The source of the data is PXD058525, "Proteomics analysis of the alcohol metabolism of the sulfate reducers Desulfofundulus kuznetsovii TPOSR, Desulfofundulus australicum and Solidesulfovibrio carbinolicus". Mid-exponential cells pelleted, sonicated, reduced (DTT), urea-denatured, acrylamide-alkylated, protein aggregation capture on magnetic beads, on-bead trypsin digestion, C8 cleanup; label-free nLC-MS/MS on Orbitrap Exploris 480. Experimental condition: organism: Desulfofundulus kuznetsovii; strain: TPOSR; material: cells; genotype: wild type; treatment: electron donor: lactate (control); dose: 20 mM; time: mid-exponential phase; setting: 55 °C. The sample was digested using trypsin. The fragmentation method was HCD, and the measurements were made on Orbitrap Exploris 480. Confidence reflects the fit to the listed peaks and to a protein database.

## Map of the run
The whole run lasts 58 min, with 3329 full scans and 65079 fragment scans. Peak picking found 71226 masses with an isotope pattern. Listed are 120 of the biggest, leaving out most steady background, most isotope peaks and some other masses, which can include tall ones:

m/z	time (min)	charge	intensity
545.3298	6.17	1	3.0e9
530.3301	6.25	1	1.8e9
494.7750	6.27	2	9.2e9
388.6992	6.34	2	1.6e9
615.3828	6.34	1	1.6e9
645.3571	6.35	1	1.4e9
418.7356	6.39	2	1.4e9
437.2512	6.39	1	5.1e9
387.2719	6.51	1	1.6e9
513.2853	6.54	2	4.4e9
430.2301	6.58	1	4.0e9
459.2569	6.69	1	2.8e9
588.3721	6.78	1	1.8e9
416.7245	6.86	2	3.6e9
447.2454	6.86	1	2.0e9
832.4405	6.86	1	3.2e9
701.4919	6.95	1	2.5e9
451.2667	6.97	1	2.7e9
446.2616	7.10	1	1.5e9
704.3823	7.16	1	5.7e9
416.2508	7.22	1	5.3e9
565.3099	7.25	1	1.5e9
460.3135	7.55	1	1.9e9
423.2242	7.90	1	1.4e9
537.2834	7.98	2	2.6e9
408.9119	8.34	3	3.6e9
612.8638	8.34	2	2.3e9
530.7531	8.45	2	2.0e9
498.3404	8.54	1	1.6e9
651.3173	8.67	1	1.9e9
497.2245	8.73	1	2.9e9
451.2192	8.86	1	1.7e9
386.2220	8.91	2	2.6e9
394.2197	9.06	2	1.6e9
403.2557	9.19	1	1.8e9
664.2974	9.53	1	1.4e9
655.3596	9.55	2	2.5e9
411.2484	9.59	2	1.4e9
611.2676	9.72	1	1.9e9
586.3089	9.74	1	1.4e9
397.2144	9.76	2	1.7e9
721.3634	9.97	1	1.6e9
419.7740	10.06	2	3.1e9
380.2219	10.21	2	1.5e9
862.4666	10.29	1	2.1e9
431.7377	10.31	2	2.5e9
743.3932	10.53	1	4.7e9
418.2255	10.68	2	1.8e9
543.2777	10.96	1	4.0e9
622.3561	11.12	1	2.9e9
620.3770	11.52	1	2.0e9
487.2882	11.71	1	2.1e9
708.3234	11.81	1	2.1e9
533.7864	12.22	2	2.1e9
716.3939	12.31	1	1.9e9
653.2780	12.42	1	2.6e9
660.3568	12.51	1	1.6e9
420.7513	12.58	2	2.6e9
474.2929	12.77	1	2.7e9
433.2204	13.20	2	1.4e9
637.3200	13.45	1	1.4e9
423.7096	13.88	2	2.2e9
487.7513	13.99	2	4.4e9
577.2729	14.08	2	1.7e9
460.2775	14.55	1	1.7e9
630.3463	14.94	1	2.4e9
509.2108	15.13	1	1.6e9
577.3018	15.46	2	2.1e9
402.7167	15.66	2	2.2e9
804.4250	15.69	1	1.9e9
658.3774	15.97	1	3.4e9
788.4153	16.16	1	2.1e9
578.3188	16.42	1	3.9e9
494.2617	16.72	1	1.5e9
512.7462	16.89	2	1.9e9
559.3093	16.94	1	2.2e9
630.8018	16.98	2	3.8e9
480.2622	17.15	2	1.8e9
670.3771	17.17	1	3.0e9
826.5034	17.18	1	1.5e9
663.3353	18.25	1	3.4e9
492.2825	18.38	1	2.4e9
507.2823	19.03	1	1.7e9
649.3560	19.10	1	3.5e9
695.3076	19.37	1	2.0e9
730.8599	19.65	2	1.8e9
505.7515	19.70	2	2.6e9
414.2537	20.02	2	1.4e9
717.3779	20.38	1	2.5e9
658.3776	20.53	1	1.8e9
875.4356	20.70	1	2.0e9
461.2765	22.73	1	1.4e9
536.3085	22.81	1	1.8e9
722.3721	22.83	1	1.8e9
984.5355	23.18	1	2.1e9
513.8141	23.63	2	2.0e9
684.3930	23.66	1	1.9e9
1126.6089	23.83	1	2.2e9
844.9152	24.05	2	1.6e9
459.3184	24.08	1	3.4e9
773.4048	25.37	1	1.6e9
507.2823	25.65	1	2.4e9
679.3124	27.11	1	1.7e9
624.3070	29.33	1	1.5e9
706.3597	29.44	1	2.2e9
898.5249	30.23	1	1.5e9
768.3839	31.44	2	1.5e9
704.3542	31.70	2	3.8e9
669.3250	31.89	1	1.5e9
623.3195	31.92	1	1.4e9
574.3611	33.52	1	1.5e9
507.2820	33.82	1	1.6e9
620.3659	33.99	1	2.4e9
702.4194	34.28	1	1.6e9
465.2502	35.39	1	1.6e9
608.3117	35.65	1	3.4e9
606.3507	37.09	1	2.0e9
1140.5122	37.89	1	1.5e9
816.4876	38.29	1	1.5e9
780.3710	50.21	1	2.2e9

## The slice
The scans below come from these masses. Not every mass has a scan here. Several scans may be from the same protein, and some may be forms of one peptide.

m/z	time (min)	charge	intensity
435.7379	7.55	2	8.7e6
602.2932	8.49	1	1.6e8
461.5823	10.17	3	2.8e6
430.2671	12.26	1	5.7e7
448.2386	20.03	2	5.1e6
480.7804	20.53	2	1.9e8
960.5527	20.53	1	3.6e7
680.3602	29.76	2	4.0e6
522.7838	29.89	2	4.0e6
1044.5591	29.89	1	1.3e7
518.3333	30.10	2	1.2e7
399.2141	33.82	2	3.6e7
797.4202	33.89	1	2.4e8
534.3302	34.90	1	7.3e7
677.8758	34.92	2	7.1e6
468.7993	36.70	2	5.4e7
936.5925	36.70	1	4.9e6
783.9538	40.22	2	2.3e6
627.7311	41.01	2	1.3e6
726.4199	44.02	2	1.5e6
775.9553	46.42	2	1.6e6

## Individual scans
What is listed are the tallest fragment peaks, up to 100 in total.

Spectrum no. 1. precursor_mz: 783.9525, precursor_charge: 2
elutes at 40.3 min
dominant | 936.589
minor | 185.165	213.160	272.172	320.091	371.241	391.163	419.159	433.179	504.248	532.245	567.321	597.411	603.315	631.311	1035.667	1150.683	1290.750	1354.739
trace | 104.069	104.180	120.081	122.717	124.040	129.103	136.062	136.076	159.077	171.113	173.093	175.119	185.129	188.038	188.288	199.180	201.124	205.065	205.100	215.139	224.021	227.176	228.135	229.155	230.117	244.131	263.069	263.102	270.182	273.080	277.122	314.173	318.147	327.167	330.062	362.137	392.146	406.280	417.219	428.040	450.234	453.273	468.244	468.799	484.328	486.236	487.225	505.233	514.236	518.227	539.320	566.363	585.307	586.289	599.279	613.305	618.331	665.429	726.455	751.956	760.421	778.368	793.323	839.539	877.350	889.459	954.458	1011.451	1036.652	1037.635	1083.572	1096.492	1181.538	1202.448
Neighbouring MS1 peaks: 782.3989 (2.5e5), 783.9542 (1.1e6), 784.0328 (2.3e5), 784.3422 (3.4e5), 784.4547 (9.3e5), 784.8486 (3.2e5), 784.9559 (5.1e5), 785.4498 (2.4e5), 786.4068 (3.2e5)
Proposed peptides:
1. VLGM(ox)DVPLELIVPR: 0.99
Protein: DRTGG domain-containing protein (SAMN02745219_01242, A0A1M6EMC6, Desulfofundulus thermosubterraneus)
Fragment annotation: 936.59 is y8 | 272.17 is y2 | 320.09 is int(GM(ox)D) | 1150.68 is y10 | 185.17 is a2 | 1354.74 is y12 | 532.25 is b5 | 371.24 is y3 | 631.31 is b6 | 1035.67 is y9 | 597.41 is y5 | 419.16 is int(GM(ox)DV) | 1290.75 is y12-CH4SO | 213.16 is b2 | 603.32 is a6 | 433.18 is int(LGM(ox)D) | 504.25 is a5 | 514.24 is b5-H2O | 270.18 is b3 | 417.22 is b4 | 227.18 is int(LI) | 205.07 is int(GM(ox)) | 468.24 is b5-CH4SO | 726.46 is y6 | 199.18 is int(LI-CO) | 751.96 is precursor-CH4SO 2+ | 468.80 is y8 2+ | 613.31 is b6-H2O | 318.15 is int(LGM(ox)) | 484.33 is y4 | 175.12 is y1 | 1083.57 is b10 | 839.54 is y7 | 362.14 is int(M(ox)DV) | 665.43 is int(PLELIV) | 453.27 is int(PLEL) | 171.11 is int(LG) | 263.07 is int(M(ox)D)

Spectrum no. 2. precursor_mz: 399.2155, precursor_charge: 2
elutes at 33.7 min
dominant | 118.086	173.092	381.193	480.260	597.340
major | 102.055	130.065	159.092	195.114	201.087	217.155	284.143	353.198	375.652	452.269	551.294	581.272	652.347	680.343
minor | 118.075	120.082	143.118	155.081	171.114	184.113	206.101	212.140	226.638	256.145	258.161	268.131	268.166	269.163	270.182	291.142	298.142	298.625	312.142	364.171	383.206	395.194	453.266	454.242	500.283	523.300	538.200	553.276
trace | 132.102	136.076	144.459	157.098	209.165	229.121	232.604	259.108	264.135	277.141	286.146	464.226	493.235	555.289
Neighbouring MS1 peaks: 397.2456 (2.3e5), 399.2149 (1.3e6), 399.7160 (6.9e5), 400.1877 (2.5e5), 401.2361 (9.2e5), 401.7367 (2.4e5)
Proposed peptides:
1. AEPPWVV: 0.90
Protein: NAD(P)-dependent iron-only hydrogenase catalytic subunit (SAMN02745219_02958, A0A1M6KRP4, Desulfofundulus thermosubterraneus)
Fragment annotation: 118.09 is y1 | 381.19 is int(PPW) | 480.26 is int(PPWV) | 173.09 is a2 | 597.34 is y5 | 201.09 is b2 | 581.27 is b5 | 680.34 is b6 | 159.09 is immonium W | 102.06 is immonium E | 652.35 is a6 | 217.16 is y2 | 383.21 is int(PWV) | 395.19 is b4 | 298.14 is b3 | 553.28 is a5 | 500.28 is y4

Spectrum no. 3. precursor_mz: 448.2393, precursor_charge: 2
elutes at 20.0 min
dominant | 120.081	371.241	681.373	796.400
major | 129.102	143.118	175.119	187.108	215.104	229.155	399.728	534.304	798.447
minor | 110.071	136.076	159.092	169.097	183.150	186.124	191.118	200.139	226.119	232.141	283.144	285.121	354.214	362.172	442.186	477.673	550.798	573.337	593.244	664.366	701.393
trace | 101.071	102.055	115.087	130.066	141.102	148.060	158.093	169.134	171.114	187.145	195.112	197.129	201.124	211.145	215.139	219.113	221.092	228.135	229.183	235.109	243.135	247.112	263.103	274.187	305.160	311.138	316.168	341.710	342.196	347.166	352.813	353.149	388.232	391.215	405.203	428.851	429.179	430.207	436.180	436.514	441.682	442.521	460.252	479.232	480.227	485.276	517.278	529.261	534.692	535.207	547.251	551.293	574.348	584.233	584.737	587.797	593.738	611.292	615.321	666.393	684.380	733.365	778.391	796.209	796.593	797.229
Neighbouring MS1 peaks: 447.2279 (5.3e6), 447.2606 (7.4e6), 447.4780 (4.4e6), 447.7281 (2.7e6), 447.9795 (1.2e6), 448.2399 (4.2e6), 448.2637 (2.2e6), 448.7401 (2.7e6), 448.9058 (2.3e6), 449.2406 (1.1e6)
Proposed peptides:
1. VDFYPVR: 0.99
Protein: NAD(P)-dependent iron-only hydrogenase catalytic subunit (SAMN02745219_02958, A0A1M6KRP4, Desulfofundulus thermosubterraneus)
Fragment annotation: 681.37 is y5 | 796.40 is y6 | 371.24 is y3 | 120.08 is immonium F | 534.30 is y4 | 215.10 is b2 | 187.11 is a2 | 175.12 is y1 | 354.21 is y3-NH3 | 283.14 is int(FY-CO) | 136.08 is immonium Y | 362.17 is b3 | 235.11 is int(DF-CO) | 197.13 is int(PV) | 517.28 is y4-NH3 | 778.39 is y6-H2O | 274.19 is y2 | 169.13 is int(PV-CO) | 263.10 is int(DF) | 311.14 is int(FY) | 158.09 is y1-NH3

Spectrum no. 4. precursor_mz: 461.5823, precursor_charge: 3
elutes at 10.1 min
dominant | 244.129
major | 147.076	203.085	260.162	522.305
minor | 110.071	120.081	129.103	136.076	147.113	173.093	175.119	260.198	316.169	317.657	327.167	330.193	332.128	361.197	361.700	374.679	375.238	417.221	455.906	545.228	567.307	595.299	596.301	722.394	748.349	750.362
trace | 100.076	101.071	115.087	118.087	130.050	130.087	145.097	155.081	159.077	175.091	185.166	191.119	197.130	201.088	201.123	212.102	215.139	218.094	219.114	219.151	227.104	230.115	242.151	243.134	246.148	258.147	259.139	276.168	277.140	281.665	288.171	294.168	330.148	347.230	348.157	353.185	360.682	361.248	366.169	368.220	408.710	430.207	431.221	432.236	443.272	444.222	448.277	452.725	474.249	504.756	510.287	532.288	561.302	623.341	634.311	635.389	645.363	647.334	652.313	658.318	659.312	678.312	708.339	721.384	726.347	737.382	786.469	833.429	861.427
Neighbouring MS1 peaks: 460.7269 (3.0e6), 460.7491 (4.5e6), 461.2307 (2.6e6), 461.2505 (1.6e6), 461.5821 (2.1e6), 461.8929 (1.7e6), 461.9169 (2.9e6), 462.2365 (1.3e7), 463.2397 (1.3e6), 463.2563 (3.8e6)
Proposed peptides:
1. HRPQDNIFVTR: 0.99
Protein: NAD(P)-dependent iron-only hydrogenase catalytic subunit (SAMN02745219_02958, A0A1M6KRP4, Desulfofundulus thermosubterraneus)
Fragment annotation: 522.31 is y4 | 374.68 is b6 2+ | 748.35 is b6 | 596.30 is b10-NH3 2+ | 317.66 is b5 2+ | 375.24 is y3 | 455.91 is precursor-NH3 3+ | 120.08 is immonium F | 110.07 is immonium H | 175.12 is y1 | 294.17 is b2 | 431.22 is b7 2+ | 276.17 is y2 | 635.39 is y5 | 634.31 is b5 | 623.34 is y10 2+ | 366.17 is b6-NH3 2+ | 277.14 is b2-NH3 | 101.07 is immonium Q | 861.43 is b7 | 259.14 is y2-NH3 | 504.76 is b8 2+

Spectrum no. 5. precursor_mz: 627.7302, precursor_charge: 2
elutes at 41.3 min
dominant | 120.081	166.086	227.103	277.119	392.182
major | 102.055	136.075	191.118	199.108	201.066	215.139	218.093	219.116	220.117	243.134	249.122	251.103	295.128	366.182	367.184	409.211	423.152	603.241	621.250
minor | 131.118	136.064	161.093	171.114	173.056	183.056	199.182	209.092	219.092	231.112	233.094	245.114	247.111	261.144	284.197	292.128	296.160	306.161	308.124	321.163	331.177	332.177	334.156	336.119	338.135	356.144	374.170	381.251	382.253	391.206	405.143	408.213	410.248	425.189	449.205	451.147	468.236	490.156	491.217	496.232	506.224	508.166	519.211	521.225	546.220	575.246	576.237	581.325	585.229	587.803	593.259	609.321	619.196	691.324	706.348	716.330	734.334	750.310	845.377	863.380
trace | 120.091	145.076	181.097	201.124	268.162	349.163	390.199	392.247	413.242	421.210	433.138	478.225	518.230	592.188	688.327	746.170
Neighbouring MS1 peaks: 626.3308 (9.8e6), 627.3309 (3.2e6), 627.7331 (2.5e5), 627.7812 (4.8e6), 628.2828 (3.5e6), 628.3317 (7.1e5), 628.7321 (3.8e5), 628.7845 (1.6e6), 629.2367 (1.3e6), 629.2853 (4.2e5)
Proposed peptides: no confident match

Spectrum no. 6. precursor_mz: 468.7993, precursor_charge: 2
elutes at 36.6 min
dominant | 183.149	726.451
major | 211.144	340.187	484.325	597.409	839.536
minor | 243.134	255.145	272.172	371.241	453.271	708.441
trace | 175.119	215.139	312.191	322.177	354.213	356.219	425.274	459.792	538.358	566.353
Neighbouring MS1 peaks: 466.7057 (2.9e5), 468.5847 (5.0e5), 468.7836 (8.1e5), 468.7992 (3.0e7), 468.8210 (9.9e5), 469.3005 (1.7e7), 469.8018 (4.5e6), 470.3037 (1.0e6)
Compared with scan 1, this peptide measures about 630.31 Da lighter. Shared peaks include scan 1's y1, y2, y3, y4, y5, y6 and y7. Shifted by that mass: scan 1's b10 to 453.27 (b4 here).
Proposed peptides:
1. PLELIVPR: 0.99
Protein: DRTGG domain-containing protein (SAMN02745219_01242, A0A1M6EMC6, Desulfofundulus thermosubterraneus)
Fragment annotation: 726.45 is y6 | 183.15 is a2 | 839.54 is y7 | 597.41 is y5 | 484.33 is y4 | 211.14 is b2 | 340.19 is b3 | 371.24 is y3 | 453.27 is b4 | 272.17 is y2 | 708.44 is y6-H2O | 255.15 is y2-NH3 | 243.13 is int(LE) | 356.22 is int(LEL) | 425.27 is a4 | 175.12 is y1 | 215.14 is int(LE-CO) | 566.35 is b5 | 459.79 is precursor-H2O 2+ | 312.19 is a3 | 354.21 is y3-NH3 | 538.36 is a5 | 322.18 is b3-H2O

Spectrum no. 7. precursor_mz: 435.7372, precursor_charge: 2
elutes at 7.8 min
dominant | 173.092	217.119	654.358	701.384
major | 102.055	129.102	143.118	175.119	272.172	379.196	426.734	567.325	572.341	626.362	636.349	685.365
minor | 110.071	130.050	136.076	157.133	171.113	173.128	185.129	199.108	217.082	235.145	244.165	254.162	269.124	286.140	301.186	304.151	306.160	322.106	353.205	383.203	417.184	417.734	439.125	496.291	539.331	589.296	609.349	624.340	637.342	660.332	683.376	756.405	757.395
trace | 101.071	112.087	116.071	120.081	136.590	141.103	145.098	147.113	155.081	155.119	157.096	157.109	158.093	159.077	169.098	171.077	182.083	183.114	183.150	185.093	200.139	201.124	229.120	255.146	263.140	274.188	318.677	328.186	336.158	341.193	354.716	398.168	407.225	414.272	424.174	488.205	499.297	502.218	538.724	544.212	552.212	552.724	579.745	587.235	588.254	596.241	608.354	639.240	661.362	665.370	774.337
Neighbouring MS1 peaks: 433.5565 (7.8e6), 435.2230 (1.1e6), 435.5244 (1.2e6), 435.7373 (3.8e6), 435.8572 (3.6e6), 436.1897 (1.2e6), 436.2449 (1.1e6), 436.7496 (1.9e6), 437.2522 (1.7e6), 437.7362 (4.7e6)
Proposed peptides:
1. RPEIASPT: 0.95
Protein: DRTGG domain-containing protein (SAMN02745219_01242, A0A1M6EMC6, Desulfofundulus thermosubterraneus)
Fragment annotation: 654.36 is b6 | 217.12 is y2 | 636.35 is b6-H2O | 567.33 is b5 | 626.36 is a6 | 426.73 is precursor-H2O 2+ | 102.06 is y1-H2O | 199.11 is y2-H2O | 496.29 is b4 | 539.33 is a5 | 286.14 is y3-H2O | 383.20 is b3 | 304.15 is y3 | 254.16 is b2 | 112.09 is immonium R-NH3 | 318.68 is b6-H2O 2+

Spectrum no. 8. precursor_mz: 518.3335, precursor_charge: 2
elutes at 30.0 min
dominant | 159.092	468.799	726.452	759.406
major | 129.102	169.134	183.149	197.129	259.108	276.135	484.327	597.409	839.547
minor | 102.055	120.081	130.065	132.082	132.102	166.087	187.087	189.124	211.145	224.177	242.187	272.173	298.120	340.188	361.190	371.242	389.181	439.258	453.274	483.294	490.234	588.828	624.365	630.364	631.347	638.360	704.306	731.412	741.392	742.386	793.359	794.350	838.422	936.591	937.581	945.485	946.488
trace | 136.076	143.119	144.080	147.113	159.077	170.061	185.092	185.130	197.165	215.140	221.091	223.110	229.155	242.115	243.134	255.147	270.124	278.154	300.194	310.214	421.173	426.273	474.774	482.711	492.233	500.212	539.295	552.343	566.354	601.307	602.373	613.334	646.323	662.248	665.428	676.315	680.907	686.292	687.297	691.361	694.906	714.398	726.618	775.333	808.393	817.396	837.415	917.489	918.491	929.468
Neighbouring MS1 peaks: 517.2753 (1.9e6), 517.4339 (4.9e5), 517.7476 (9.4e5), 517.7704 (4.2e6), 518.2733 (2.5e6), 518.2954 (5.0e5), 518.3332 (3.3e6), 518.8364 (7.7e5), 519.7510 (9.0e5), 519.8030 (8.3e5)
Relative to scan 6, this peptide measures about 99.07 Da heavier. The peaks in common include scan 6's y2, y3, y4, y5, y6 and y7. Moved by the same mass: scan 6's b2 to 310.21 (b3 here), b3 to 439.26 (b4 here), b4 to 552.34 (b5 here), b5 to 665.43 (b6 here).
Proposed peptides:
1. VPLELIVPR: 0.99
Protein: DRTGG domain-containing protein (SAMN02745219_01242, A0A1M6EMC6, Desulfofundulus thermosubterraneus)
Fragment annotation: 468.80 is y8 2+ | 726.45 is y6 | 839.55 is y7 | 597.41 is y5 | 169.13 is a2 | 484.33 is y4 | 197.13 is b2 | 340.19 is int(PLE) | 936.59 is y8 | 371.24 is y3 | 272.17 is y2 | 102.06 is immonium E | 453.27 is int(PLEL) | 439.26 is b4 | 310.21 is b3 | 552.34 is b5 | 665.43 is b6 | 566.35 is int(PLELI) | 255.15 is y2-NH3

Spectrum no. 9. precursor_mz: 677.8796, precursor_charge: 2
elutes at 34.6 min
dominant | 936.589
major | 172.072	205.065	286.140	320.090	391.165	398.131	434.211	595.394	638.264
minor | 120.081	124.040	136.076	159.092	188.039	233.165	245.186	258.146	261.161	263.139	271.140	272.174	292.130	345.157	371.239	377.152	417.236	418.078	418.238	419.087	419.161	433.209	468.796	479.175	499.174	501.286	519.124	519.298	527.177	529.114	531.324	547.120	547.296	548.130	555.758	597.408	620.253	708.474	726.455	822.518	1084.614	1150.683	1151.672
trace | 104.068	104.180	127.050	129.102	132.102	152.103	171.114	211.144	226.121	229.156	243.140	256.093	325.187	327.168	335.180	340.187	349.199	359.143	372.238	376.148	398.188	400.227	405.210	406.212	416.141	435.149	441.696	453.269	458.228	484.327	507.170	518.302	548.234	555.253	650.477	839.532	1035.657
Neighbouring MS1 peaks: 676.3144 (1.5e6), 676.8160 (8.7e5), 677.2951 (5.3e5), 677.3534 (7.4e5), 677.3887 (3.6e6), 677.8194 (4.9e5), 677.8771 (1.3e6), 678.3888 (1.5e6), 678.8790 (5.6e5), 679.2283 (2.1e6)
Relative to scan 1, this peptide measures about 212.15 Da lighter. The peaks in common include scan 1's y4, y5, y6, y7, y8, y8 2+, y9 and y10. Shifted by that mass: scan 1's b5 to 320.09 (b3 here), b6 to 419.16 (b4 here).
Proposed peptides:
1. GM(ox)DVPLELIVPR: 0.90
Protein: DRTGG domain-containing protein (SAMN02745219_01242, A0A1M6EMC6, Desulfofundulus thermosubterraneus)
Fragment annotation: 936.59 is y8 | 320.09 is b3 | 205.07 is b2 | 391.17 is a4 | 272.17 is y2 | 419.16 is b4 | 371.24 is y3 | 822.52 is y7-NH3 | 597.41 is y5 | 1150.68 is y10 | 726.46 is y6 | 468.80 is y8 2+ | 839.53 is y7 | 484.33 is y4 | 256.09 is b3-CH4SO | 1035.66 is y9 | 453.27 is int(PLEL) | 340.19 is int(PLE)

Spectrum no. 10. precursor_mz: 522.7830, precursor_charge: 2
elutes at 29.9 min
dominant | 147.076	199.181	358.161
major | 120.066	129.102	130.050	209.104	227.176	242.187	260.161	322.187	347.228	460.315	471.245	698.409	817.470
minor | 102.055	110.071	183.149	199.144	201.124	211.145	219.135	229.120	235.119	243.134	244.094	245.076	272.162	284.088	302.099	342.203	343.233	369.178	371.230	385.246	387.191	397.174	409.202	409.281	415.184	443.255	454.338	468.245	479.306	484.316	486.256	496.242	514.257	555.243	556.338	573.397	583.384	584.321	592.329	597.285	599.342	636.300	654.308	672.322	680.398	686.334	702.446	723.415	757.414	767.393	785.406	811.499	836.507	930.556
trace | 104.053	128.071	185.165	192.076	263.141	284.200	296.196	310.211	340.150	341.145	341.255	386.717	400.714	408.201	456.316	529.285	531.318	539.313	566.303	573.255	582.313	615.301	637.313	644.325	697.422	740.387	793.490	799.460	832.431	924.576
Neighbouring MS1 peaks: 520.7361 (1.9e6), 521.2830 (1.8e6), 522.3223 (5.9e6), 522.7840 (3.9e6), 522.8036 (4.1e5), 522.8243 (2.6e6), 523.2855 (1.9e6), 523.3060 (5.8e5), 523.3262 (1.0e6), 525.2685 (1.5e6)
Proposed peptides:
1. EGDIVTGIIQ: 0.99
Protein: Transcription termination/antitermination protein NusA (nusA, A0A1M4UPY3, Desulfofundulus australicus)
Fragment annotation: 147.08 is y1 | 260.16 is y2 | 130.05 is y1-NH3 | 672.32 is b7 | 302.10 is b3 | 654.31 is b7-H2O | 272.16 is int(TGI) | 785.41 is b8 | 415.18 is b4 | 387.19 is a4 | 397.17 is b4-H2O | 284.09 is b3-H2O | 243.13 is y2-NH3 | 385.25 is int(TGII) | 514.26 is b5 | 486.26 is a5 | 767.39 is b8-H2O | 496.24 is b5-H2O | 597.29 is b6-H2O | 757.41 is a8 | 102.06 is a1 | 371.23 is int(IVTG) | 644.33 is a7 | 531.32 is y5 | 615.30 is b6 | 284.20 is int(GII)

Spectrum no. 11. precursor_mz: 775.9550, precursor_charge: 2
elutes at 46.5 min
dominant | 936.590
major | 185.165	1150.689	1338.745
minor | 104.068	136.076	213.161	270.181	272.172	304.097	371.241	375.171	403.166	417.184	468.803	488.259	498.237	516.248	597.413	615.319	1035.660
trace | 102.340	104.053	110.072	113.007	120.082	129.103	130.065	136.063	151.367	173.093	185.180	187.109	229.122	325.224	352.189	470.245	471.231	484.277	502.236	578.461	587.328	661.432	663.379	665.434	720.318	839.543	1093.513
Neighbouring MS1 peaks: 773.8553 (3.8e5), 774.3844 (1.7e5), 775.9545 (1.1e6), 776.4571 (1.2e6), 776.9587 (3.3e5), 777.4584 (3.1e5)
Relative to scan 1, this peptide measures about 15.99 Da lighter. Shared peaks include that scan's y2, y3, y5, y7, y8, y8 2+, y9 and y10. Moved by the same mass: scan 1's b5 to 516.25, b6 to 615.32, y12 to 1338.75.
Proposed peptides:
1. VLGMDVPLELIVPR: 0.99
Protein: DRTGG domain-containing protein (SAMN02745219_01242, A0A1M6EMC6, Desulfofundulus thermosubterraneus)
Fragment annotation: 936.59 is y8 | 1338.75 is y12 | 185.17 is a2 | 1150.69 is y10 | 1035.66 is y9 | 516.25 is b5 | 213.16 is b2 | 270.18 is b3 | 272.17 is y2 | 304.10 is int(GMD) | 468.80 is y8 2+ | 597.41 is y5 | 371.24 is y3 | 417.18 is int(LGMD) | 403.17 is int(GMDV) | 615.32 is b6 | 498.24 is b5-H2O | 488.26 is a5 | 587.33 is a6 | 839.54 is y7 | 104.05 is immonium M

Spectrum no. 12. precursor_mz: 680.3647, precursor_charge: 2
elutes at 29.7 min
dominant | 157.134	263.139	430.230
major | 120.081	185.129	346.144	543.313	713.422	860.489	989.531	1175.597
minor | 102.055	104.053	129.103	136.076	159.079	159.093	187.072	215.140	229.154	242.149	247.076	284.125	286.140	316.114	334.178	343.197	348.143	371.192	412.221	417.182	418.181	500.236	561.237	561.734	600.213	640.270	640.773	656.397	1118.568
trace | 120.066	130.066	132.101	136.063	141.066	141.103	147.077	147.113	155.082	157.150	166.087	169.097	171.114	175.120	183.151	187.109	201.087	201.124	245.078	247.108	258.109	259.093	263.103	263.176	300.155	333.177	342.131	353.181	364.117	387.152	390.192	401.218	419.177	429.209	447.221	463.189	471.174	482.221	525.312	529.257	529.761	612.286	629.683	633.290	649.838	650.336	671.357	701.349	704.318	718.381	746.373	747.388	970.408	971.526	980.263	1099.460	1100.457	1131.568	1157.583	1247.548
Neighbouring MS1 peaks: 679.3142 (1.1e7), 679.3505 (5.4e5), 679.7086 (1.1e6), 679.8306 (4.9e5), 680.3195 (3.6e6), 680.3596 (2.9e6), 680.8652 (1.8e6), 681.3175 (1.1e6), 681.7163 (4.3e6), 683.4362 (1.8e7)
Proposed peptides:
1. AIGEEFGLLPGEK: 0.99
Protein: NAD(P)-dependent iron-only hydrogenase catalytic subunit (SAMN02745219_02958, A0A1M6KRP4, Desulfofundulus thermosubterraneus)
Fragment annotation: 430.23 is y4 | 157.13 is a2 | 1175.60 is y11 | 713.42 is y7 | 860.49 is y8 | 120.08 is immonium F | 185.13 is b2 | 989.53 is y9 | 543.31 is y5 | 187.07 is int(GE) | 316.11 is int(GEE) | 242.15 is b3 | 102.06 is immonium E | 129.10 is y1-H2O | 656.40 is y6 | 284.13 is int(PGE) | 412.22 is y4-H2O | 1118.57 is y10 | 371.19 is b4 | 500.24 is b5 | 343.20 is a4 | 147.11 is y1 | 353.18 is b4-H2O | 333.18 is y3 | 300.16 is int(IGE) | 155.08 is int(PG) | 971.53 is y9-H2O | 259.09 is int(EE) | 447.22 is int(EFGL) | 1157.58 is y11-H2O | 171.11 is int(IG) | 704.32 is b7 | 482.22 is b5-H2O | 671.36 is precursor-H2O 2+

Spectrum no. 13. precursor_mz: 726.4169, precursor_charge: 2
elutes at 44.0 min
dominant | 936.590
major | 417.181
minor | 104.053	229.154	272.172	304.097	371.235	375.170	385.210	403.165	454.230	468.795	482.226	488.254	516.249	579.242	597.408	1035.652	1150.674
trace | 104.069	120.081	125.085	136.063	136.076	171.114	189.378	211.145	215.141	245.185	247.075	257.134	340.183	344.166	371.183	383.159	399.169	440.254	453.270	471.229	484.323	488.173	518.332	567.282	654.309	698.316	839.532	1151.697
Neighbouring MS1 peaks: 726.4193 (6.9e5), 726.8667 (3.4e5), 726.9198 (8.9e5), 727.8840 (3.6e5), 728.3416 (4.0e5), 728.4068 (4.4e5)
Compared with scan 11, the neutral mass is about 99.08 Da lighter. The peaks in common include scan 11's y2, y3, y5, y7, y8, y8 2+, y9 and y10. Shifted by that mass: that scan's b5 to 417.18 (b4 here), b6 to 516.25 (b5 here).
Proposed peptides:
1. LGMDVPLELIVPR: 0.99
Protein: DRTGG domain-containing protein (SAMN02745219_01242, A0A1M6EMC6, Desulfofundulus thermosubterraneus)
Fragment annotation: 936.59 is y8 | 417.18 is b4 | 488.25 is a5 | 1150.67 is y10 | 468.80 is y8 2+ | 1035.65 is y9 | 371.24 is y3 | 104.05 is immonium M | 272.17 is y2 | 516.25 is b5 | 597.41 is y5 | 304.10 is int(GMD) | 403.17 is int(GMDV) | 484.32 is y4 | 399.17 is b4-H2O | 453.27 is int(PLEL) | 247.08 is int(MD) | 518.33 is y9 2+ | 839.53 is y7 | 340.18 is int(PLE) | 211.15 is int(PL) | 171.11 is b2

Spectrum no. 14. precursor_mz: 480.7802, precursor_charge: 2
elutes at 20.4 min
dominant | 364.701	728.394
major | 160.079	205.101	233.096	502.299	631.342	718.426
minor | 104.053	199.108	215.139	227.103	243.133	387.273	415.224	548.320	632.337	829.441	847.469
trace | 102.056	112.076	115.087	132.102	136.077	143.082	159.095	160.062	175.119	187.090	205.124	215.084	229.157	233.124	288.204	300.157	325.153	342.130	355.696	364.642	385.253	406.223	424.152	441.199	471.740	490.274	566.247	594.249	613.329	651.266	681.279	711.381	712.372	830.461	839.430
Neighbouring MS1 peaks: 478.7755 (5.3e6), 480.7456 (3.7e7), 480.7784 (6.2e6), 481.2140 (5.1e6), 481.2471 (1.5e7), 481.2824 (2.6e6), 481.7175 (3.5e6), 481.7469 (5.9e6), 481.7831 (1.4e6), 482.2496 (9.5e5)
Proposed peptides:
1. IEGIYRPI: 0.99
Protein: DRTGG domain-containing protein (SAMN02745219_01242, A0A1M6EMC6, Desulfofundulus thermosubterraneus)
Fragment annotation: 718.43 is y6 | 847.47 is y7 | 215.14 is a2 | 829.44 is b7 | 548.32 is y4 | 243.13 is b2 | 415.22 is b7 2+ | 300.16 is b3 | 132.10 is y1 | 229.16 is y2 | 385.25 is y3 | 102.06 is immonium E | 136.08 is immonium Y | 406.22 is b7-H2O 2+

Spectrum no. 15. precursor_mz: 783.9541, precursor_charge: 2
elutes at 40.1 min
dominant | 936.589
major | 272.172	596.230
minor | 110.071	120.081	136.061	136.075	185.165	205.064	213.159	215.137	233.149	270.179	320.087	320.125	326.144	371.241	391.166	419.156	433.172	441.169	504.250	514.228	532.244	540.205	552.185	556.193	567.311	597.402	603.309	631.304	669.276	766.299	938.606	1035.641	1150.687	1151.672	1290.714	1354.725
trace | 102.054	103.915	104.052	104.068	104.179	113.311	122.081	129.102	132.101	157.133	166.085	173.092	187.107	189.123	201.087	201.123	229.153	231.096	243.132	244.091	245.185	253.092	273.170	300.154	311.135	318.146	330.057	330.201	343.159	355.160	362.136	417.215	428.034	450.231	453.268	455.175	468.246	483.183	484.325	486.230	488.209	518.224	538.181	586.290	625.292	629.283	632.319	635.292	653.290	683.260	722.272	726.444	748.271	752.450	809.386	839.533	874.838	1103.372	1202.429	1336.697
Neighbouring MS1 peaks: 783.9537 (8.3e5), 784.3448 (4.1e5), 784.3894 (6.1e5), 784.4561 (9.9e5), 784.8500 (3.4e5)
Same precursor as scan 1 and at about the same time. Shared peaks include scan 1's y3, y4, y5, y6, y7, y8, y10 and y12.
Proposed peptides:
1. VLGM(ox)DVPLELIVPR: 0.99
Protein: DRTGG domain-containing protein (SAMN02745219_01242, A0A1M6EMC6, Desulfofundulus thermosubterraneus)
Fragment annotation: 936.59 is y8 | 272.17 is y2 | 371.24 is y3 | 532.24 is b5 | 320.09 is int(GM(ox)D) | 1150.69 is y10 | 185.17 is a2 | 1035.64 is y9 | 1354.73 is y12 | 597.40 is y5 | 419.16 is int(GM(ox)DV) | 213.16 is b2 | 567.31 is b6-CH4SO | 631.30 is b6 | 215.14 is int(LE-CO) | 270.18 is b3 | 514.23 is b5-H2O | 205.06 is int(GM(ox)) | 433.17 is int(LGM(ox)D) | 417.22 is b4 | 362.14 is int(M(ox)DV) | 318.15 is int(LGM(ox)) | 104.05 is immonium M | 453.27 is int(PLEL) | 726.44 is y6 | 243.13 is int(LE) | 839.53 is y7 | 484.33 is y4 | 468.25 is b5-CH4SO | 102.05 is immonium E

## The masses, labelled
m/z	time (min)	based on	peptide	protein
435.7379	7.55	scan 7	RPEIASPT	DRTGG domain-containing protein (A0A1M6EMC6)
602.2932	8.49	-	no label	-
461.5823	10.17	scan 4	HRPQDNIFVTR	NAD(P)-dependent iron-only hydrogenase catalytic subunit (A0A1M6KRP4)
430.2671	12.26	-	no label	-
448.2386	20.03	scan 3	VDFYPVR	NAD(P)-dependent iron-only hydrogenase catalytic subunit (A0A1M6KRP4)
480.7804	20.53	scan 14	IEGIYRPI	DRTGG domain-containing protein (A0A1M6EMC6)
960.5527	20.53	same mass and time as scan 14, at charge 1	IEGIYRPI	DRTGG domain-containing protein (A0A1M6EMC6)
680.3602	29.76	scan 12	AIGEEFGLLPGEK	NAD(P)-dependent iron-only hydrogenase catalytic subunit (A0A1M6KRP4)
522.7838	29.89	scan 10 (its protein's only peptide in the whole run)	EGDIVTGIIQ	nusA (rests on one peptide)
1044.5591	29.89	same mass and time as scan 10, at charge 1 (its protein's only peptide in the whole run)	EGDIVTGIIQ	nusA (rests on one peptide)
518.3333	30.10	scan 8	VPLELIVPR	DRTGG domain-containing protein (A0A1M6EMC6)
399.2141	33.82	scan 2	AEPPWVV	NAD(P)-dependent iron-only hydrogenase catalytic subunit (A0A1M6KRP4)
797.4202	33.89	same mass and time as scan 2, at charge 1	AEPPWVV	NAD(P)-dependent iron-only hydrogenase catalytic subunit (A0A1M6KRP4)
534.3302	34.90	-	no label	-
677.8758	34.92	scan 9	GM(ox)DVPLELIVPR	DRTGG domain-containing protein (A0A1M6EMC6)
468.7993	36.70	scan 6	PLELIVPR	DRTGG domain-containing protein (A0A1M6EMC6)
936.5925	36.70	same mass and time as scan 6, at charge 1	PLELIVPR	DRTGG domain-containing protein (A0A1M6EMC6)
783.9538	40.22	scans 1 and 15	VLGM(ox)DVPLELIVPR	DRTGG domain-containing protein (A0A1M6EMC6)
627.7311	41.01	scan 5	no label	-
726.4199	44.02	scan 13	LGMDVPLELIVPR	DRTGG domain-containing protein (A0A1M6EMC6)
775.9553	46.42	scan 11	VLGMDVPLELIVPR	DRTGG domain-containing protein (A0A1M6EMC6)

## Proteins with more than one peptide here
- Scans 1, 6, 7, 8, 9, 11, 13, 14 and 15: 7 peptides of DRTGG domain-containing protein (SAMN02745219_01242, A0A1M6EMC6, Desulfofundulus thermosubterraneus). These scans cover residues 58-71, 178-185 and 200-207 of its 349 residues.
- Scans 2, 3, 4 and 12: 4 peptides of NAD(P)-dependent iron-only hydrogenase catalytic subunit (SAMN02745219_02958, A0A1M6KRP4, Desulfofundulus thermosubterraneus). These scans cover residues 240-252, 447-453, 539-549 and 672-678 of its 678 residues.